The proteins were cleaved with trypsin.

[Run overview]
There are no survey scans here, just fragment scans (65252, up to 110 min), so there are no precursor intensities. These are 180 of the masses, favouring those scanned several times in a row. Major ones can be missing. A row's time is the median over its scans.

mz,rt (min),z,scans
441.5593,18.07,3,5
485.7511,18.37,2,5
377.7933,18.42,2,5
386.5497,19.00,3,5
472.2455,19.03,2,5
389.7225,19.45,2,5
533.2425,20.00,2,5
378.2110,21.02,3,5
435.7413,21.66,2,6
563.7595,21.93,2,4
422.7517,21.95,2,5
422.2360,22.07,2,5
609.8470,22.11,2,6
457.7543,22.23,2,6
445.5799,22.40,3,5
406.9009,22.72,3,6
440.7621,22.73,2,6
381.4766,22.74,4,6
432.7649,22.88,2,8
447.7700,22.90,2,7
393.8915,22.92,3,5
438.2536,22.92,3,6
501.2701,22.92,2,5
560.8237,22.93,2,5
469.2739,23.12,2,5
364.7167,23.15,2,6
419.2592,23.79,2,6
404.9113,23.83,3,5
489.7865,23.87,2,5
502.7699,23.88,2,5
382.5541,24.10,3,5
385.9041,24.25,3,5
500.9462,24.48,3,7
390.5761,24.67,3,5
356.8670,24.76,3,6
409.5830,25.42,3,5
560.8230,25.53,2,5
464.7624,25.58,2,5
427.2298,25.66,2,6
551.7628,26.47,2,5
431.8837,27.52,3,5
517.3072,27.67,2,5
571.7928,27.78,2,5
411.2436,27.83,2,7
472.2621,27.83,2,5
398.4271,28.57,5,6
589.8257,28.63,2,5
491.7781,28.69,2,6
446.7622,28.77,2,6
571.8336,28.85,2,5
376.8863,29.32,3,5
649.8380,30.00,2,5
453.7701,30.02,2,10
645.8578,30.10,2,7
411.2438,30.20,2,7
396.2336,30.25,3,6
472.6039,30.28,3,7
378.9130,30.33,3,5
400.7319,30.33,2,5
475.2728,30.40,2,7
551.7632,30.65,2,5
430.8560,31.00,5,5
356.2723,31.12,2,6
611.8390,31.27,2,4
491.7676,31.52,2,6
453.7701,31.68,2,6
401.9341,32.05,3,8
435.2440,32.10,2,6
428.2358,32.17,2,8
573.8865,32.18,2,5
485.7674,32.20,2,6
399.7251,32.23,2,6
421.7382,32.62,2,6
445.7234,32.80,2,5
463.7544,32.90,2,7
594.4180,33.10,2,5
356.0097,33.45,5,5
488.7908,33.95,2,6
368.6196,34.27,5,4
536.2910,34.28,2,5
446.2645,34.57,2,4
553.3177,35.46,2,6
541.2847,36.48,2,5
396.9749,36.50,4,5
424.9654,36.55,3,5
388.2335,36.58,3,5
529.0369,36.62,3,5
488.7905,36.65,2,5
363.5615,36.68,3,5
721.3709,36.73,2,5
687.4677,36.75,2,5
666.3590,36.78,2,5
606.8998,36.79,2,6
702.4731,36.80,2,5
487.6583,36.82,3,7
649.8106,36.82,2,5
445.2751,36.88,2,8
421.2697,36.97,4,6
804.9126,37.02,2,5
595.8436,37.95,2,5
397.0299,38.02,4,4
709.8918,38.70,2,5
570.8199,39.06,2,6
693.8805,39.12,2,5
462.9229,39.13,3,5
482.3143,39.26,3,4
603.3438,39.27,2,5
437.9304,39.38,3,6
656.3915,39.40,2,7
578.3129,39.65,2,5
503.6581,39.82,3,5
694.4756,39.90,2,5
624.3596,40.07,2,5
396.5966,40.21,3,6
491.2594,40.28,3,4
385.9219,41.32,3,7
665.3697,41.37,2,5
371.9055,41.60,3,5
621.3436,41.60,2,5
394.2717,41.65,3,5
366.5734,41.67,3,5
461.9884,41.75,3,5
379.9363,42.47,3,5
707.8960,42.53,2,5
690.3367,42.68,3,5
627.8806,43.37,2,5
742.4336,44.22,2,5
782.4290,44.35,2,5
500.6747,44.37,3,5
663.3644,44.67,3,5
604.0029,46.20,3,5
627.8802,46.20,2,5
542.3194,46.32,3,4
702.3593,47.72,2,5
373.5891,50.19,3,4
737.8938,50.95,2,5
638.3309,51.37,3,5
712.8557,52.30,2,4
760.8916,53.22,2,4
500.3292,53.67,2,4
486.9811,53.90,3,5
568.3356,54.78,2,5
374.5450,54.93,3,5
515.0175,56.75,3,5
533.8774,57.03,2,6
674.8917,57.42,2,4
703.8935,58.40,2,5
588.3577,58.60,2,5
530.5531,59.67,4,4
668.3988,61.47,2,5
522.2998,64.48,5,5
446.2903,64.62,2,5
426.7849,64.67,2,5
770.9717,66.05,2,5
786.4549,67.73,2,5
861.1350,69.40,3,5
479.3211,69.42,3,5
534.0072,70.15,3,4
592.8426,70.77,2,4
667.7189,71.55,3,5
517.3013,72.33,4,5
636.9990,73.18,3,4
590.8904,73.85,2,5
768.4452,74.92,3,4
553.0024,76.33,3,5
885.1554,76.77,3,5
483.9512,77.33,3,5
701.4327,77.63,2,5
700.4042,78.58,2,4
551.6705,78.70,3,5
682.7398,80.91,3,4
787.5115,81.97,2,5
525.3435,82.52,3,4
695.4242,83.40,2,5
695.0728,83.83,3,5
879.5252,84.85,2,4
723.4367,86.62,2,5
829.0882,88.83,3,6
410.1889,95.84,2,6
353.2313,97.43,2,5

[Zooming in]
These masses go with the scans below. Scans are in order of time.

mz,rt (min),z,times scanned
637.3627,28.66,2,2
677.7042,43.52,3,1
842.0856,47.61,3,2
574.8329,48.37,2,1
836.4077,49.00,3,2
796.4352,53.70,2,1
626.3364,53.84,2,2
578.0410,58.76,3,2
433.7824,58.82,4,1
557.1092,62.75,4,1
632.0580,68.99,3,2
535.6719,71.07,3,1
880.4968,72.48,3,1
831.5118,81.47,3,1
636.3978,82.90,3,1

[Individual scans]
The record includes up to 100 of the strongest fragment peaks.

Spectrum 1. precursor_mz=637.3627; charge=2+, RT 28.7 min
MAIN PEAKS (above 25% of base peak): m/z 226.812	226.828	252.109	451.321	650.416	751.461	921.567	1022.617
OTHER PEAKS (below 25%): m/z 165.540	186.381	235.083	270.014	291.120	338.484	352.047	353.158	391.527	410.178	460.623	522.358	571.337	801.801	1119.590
Peak identities: 235.083 b2-NH3 | 252.109 b2 | 353.158 b3 | 410.178 b4 | 451.321 y1 | 522.358 y2 | 571.337 y9-H2O^2 | 650.416 y4 | 751.461 y5 | 921.567 y7 | 1022.617 y8
Sequence: NHTGITGAAK[+304.2071]
Certainty: 99%

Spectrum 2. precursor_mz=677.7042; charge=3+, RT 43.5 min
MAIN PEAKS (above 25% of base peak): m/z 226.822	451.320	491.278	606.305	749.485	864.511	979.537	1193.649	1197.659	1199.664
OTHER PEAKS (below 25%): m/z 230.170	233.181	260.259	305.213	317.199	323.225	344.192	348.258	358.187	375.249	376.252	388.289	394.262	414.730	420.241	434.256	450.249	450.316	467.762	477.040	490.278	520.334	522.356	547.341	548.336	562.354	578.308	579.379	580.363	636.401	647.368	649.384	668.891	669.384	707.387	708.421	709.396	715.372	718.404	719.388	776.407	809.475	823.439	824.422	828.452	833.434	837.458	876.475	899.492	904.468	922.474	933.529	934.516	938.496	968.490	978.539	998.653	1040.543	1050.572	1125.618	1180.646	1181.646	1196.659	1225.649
Peak identities: 305.213 whole tag | 358.187 b4^2 | 414.730 b5^2 | 420.241 b1 | 450.249 b6^2 | 451.320 y1 | 467.762 y5^2 | 562.354 y2-H2O | 578.308 b3 | 580.363 y2 | 715.372 b4 | 828.452 b5 | 837.458 y4 | 899.492 b6 | 934.516 y5 | 978.539 b7-H2O
Sequence: [+304.2071]-DSAHLAPTPQEEK[+304.2071]
Certainty: 90%

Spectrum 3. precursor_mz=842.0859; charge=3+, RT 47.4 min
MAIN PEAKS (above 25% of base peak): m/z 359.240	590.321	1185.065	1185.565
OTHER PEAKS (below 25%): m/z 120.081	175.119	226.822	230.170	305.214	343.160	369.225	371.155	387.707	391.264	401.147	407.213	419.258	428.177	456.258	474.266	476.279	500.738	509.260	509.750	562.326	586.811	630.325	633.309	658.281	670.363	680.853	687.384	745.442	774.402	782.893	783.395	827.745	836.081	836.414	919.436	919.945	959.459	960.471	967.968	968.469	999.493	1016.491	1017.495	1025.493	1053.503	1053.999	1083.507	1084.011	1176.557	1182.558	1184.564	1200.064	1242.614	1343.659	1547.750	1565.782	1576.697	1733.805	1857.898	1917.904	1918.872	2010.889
Peak identities: 120.081 Imm-F | 175.119 y1 | 305.214 whole tag | 359.240 y3 | 371.155 internal PSGE | 391.264 a1 | 419.258 b1 | 428.177 internal PSGEG | 456.258 y4-H2O | 474.266 y4 | 476.279 b2 | 562.326 a3 | 586.811 y11^2 | 590.321 b3 | 630.325 y12^2 | 670.363 y6-NH3 | 680.853 y13^2 | 774.402 b5 | 782.893 y15^2 | 783.395 y15^2 iso1 | 836.081 prec-H2O^3 | 836.414 prec-NH3^3 | 919.436 y18^2 | 919.945 y18^2 iso1 | 959.459 y19-NH3^2 | 960.471 b7 | 967.968 y19^2 | 968.469 y19^2 iso1 | 999.493 b8-H2O | 1016.491 y20-NH3^2 | 1017.495 b8 | 1053.503 y21^2 | 1053.999 y21^2 iso1 | 1083.507 b19^2 | 1084.011 b19^2 iso1 | 1242.614 y12-NH3 | 1343.659 y13-NH3 | 1547.750 y15-NH3 | 1733.805 y17-NH3 | 1917.904 y19-NH3
Sequence: [+304.2071]-NGNPSGEGFTSGVTNNGRDALR
Certainty: 99%

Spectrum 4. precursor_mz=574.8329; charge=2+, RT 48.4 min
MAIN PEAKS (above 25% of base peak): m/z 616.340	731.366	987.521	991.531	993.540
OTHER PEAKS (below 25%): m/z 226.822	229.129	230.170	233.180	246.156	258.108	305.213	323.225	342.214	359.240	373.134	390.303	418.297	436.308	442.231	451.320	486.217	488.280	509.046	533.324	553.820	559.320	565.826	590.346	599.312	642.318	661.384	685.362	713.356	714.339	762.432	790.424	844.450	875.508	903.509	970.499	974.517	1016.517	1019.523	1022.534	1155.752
Peak identities: 229.129 y2-NH3 | 246.156 y2 | 258.108 internal GAE | 305.213 whole tag | 342.214 y3-NH3 | 359.240 y3 | 373.134 internal DGAE | 390.303 a1 | 418.297 b1 | 488.280 y4 | 533.324 b2 | 559.320 y5 | 565.826 prec-H2O^2 | 590.346 b3 | 599.312 y6-NH3 | 616.340 y6 | 661.384 b4 | 713.356 y7-H2O | 714.339 y7-NH3 | 731.366 y7 | 762.432 a5 | 790.424 b5 | 903.509 b6
Sequence: [+304.2071]-LDGAEIAR
Certainty: 99%

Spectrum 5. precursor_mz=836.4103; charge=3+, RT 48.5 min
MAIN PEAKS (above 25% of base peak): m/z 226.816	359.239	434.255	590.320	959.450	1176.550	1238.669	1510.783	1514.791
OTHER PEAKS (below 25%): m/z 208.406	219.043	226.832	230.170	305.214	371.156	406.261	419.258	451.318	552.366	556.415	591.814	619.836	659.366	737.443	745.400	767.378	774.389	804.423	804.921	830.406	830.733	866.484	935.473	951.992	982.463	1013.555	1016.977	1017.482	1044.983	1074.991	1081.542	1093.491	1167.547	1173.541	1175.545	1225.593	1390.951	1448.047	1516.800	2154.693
Peak identities: 305.214 whole tag | 359.239 y3 | 371.156 internal PSGE | 419.258 b1 | 590.320 b3 | 767.378 y7-NH3 | 830.406 prec-H2O^3 | 830.733 prec-NH3^3 | 959.450 y19^2 | 982.463 y9-NH3 | 1017.482 b8 | 1044.983 y21^2 | 1074.991 b19^2 | 1081.542 y10-NH3 | 1225.593 y12-NH3
Sequence: [+304.2071]-NGNPSGEGFTSGVTNN[-17.0265]GRDALR
Certainty: 35%
Could also be: anything else (confidence 65%)

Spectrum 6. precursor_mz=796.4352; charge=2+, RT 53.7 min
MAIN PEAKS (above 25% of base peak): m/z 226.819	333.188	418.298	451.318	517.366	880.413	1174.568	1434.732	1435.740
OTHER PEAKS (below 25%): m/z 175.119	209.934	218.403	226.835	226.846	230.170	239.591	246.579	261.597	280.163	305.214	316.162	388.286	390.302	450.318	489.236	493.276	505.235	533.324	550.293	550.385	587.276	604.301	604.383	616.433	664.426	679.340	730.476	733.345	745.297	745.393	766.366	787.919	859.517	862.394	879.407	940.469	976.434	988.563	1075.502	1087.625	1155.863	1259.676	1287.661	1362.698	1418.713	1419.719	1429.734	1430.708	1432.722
Peak identities: 175.119 y1 | 305.214 whole tag | 316.162 y3-NH3 | 333.188 y3 | 390.302 a1 | 418.298 b1 | 505.235 y5 | 517.366 b2 | 587.276 y6-NH3 | 604.301 y6 | 616.433 b3 | 730.476 b4 | 733.345 y7 | 787.919 prec-NH3^2 | 859.517 b5 | 862.394 y8 | 976.434 y9 | 988.563 b6 | 1075.502 y10 | 1087.625 b7 | 1174.568 y11 | 1259.676 b9
Sequence: [+304.2071]-IVVNEEVGDTGR
Certainty: 99%

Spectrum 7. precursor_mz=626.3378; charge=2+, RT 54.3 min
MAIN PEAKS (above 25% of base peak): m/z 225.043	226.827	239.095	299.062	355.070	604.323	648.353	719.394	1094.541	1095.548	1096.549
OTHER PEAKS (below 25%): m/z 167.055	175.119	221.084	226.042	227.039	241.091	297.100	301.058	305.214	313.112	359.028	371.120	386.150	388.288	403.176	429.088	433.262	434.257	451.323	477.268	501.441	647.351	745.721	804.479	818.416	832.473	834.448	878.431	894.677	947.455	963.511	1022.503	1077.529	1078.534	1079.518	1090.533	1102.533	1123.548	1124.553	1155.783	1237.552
Peak identities: 175.119 y1 | 305.214 whole tag | 403.176 y3-NH3 | 434.257 b1 | 604.323 y5 | 648.353 b3 | 719.394 b4 | 804.479 a5 | 818.416 y7 | 832.473 b5 | 963.511 b6
Sequence: [+304.2071]-EVDAIMNR
Certainty: 98%

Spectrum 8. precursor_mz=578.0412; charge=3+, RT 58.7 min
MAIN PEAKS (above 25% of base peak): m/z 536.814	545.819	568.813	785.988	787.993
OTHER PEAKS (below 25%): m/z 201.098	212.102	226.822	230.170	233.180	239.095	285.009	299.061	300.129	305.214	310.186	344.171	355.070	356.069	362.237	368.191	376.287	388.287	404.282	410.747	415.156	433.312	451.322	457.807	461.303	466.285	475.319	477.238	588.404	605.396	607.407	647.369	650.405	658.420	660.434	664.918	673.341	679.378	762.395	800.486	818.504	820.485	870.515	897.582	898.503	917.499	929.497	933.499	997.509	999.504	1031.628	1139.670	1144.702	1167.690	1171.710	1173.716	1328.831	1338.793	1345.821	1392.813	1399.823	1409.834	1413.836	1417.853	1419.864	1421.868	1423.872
Peak identities: 305.214 whole tag | 376.287 a1 | 404.282 b1 | 433.312 y1-H2O | 451.322 y1 | 457.807 b6^2 | 475.319 b2 | 588.404 b3 | 607.407 y3 | 664.918 y10^2 | 818.504 y5 | 897.582 b6-NH3 | 1031.628 y7 | 1144.702 y8 | 1328.831 y10
Sequence: [+304.2071]-VAIIGRPNVGK[+304.2071]
Certainty: 90%

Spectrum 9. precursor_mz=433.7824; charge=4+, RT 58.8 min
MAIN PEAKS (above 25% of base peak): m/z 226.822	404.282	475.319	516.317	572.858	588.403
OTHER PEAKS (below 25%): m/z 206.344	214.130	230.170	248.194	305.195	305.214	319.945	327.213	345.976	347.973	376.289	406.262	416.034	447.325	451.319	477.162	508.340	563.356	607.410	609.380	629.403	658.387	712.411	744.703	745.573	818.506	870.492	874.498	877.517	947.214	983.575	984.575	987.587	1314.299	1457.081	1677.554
Same neutral mass as scan 8, in a different charge state and at about the same time. Shared peaks include scan 8's b1, b2, b3, y1, y3 and y5.
Peak identities: 214.130 internal GR | 305.214 whole tag | 327.213 internal IGR | 376.289 a1 | 404.282 b1 | 447.325 a2 | 451.319 y1 | 475.319 b2 | 508.340 y2 | 516.317 y7^2 | 563.356 b8^2 | 572.858 y8^2 | 588.403 b3 | 607.410 y3 | 629.403 y9^2 | 818.506 y5
Sequence: [+304.2071]-VAIIGRPNVGK[+304.2071]
Certainty: 99%

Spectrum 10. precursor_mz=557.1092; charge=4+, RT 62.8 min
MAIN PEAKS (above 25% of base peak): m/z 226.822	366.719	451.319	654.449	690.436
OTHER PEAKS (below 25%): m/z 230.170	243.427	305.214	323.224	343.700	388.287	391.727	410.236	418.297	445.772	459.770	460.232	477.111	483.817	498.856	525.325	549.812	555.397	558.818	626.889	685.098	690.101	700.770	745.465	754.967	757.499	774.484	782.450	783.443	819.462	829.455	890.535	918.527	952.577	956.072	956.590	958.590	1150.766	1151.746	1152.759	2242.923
Peak identities: 305.214 whole tag | 366.719 b4^2 | 410.236 b5^2 | 451.319 y1 | 459.770 b6^2 | 498.856 y3^2 | 549.812 b8-H2O^2 | 555.397 y4^2 | 558.818 b8^2 | 654.449 y6^2 | 819.462 b5 | 890.535 a6 | 918.527 b6
Sequence: [+304.2071]-RGVDSVPTLLK[+304.2071]K[+304.2071]
Certainty: 99%

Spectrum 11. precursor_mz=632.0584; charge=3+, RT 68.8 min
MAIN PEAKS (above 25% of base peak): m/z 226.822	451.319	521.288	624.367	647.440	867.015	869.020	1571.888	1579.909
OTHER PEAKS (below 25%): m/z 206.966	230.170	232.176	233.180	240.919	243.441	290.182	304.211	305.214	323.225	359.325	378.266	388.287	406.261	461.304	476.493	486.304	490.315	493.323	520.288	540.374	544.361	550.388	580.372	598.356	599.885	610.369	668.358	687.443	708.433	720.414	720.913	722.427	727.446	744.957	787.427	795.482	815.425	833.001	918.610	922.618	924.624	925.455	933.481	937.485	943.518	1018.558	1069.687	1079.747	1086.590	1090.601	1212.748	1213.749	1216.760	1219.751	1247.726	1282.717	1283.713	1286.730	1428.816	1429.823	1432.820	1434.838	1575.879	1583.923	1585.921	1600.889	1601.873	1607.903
Peak identities: 305.214 whole tag | 378.266 a1 | 406.261 b1 | 451.319 y1 | 521.288 b2 | 540.374 y4^2 | 550.388 y2 | 624.367 b5^2 | 647.440 y3 | 668.358 b3 | 687.443 y6^2 | 722.427 b7^2 | 727.446 internal FFK[+304.2071] | 744.957 y7^2 | 787.427 a4 | 815.425 b4 | 1079.747 y4 | 1247.726 b5
Sequence: [+304.2071]-TDFFK[+304.2071]PVK[+304.2071]
Certainty: 99%

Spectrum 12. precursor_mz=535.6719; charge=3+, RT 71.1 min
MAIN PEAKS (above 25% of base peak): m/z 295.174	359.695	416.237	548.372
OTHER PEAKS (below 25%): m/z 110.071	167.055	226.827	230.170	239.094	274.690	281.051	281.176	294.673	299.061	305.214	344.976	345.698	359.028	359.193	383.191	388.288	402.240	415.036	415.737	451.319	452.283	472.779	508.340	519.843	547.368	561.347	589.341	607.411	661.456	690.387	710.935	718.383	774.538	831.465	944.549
Peak identities: 110.071 Imm-H | 274.690 y2^2 | 295.174 b2^2 | 305.214 whole tag | 359.695 b3^2 | 416.237 b4^2 | 451.319 y1 | 452.283 b1 | 472.779 b5^2 | 548.372 y2 | 561.347 a2 | 589.341 b2 | 661.456 y3 | 690.387 a3 | 718.383 b3 | 774.538 y4 | 831.465 b4 | 944.549 b5
Sequence: [+304.2071]-FHEILIPK[+304.2071]
Certainty: 99%

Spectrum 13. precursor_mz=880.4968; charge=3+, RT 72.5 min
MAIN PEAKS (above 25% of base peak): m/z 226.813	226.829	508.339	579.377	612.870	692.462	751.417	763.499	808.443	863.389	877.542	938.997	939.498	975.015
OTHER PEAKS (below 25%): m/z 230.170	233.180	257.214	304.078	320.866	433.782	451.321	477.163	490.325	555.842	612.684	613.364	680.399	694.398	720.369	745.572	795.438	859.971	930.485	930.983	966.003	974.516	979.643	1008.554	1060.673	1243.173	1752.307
Peak identities: 433.782 b2^2 | 451.321 y1 | 490.325 b3^2 | 508.339 y2 | 555.842 b4^2 | 579.377 y3 | 612.870 b5^2 | 692.462 y4 | 694.398 b6^2 | 751.417 b7^2 | 763.499 y5 | 808.443 b8^2 | 877.542 y6 | 930.485 b10-NH3^2 | 930.983 b10-NH3^2 iso1 | 938.997 b10^2 | 939.498 b10^2 iso1 | 966.003 b11-NH3^2 | 974.516 b11^2 | 975.015 b11^2 iso1 | 979.643 b3
Sequence: [+304.2071]-K[+304.2071]ELMNYNNFNAIAGK[+304.2071]
Certainty: 99%

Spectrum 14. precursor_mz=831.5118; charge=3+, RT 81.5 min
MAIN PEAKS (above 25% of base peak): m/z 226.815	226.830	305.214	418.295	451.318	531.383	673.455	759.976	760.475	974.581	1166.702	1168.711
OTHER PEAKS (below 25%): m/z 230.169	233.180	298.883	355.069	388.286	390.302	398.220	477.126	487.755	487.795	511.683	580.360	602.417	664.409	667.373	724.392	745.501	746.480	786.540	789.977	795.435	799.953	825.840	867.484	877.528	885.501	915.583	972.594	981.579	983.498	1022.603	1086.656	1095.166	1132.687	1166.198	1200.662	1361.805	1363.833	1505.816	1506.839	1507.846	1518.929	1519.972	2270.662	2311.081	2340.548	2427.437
Peak identities: 305.214 whole tag | 390.302 a1 | 418.295 b1 | 451.318 y1 | 487.795 y6^2 | 531.383 b2 | 580.360 y2 | 602.417 b3 | 673.455 b4 | 759.976 b9^2 | 760.475 b9^2 iso1 | 786.540 b5 | 825.840 prec-NH3^3 | 877.528 y5 | 915.583 b6 | 972.594 b7 | 974.581 y6 | 981.579 y13^2 | 1086.656 b8 | 1518.929 b9
Sequence: [+304.2071]-LIAALEGNK[+304.2071]PPSLEK[+304.2071]
Certainty: 99%

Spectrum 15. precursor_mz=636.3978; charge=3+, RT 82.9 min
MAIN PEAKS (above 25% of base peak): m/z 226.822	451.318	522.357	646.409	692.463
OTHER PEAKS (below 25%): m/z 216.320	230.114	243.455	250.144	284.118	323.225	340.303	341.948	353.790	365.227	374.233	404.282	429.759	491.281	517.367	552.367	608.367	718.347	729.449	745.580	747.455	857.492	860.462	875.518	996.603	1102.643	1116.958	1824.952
Peak identities: 230.114 internal TQ | 404.282 b1 | 451.318 y1 | 517.367 b2 | 522.357 y2 | 646.409 b3 | 692.463 y4 | 729.449 b4-H2O | 747.455 b4 | 875.518 b5 | 1102.643 b7
Sequence: [+304.2071]-VLETQLNLGLAK[+304.2071]
Certainty: 99%

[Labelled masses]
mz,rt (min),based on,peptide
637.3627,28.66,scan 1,NHTGITGAAK[+304.2071]
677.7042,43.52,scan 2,[+304.2071]-DSAHLAPTPQEEK[+304.2071]
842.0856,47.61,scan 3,[+304.2071]-NGNPSGEGFTSGVTNNGRDALR
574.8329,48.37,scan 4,[+304.2071]-LDGAEIAR
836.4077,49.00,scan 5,[+304.2071]-NGNPSGEGFTSGVTNN[-17.0265]GRDALR (only a guess)
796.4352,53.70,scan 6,[+304.2071]-IVVNEEVGDTGR
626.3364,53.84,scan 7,[+304.2071]-EVDAIMNR
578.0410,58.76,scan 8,[+304.2071]-VAIIGRPNVGK[+304.2071]
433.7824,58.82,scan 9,[+304.2071]-VAIIGRPNVGK[+304.2071]
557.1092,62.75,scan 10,[+304.2071]-RGVDSVPTLLK[+304.2071]K[+304.2071]
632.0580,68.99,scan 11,[+304.2071]-TDFFK[+304.2071]PVK[+304.2071]
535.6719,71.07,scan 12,[+304.2071]-FHEILIPK[+304.2071]
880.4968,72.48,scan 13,[+304.2071]-K[+304.2071]ELMNYNNFNAIAGK[+304.2071]
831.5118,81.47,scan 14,[+304.2071]-LIAALEGNK[+304.2071]PPSLEK[+304.2071]
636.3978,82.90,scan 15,[+304.2071]-VLETQLNLGLAK[+304.2071]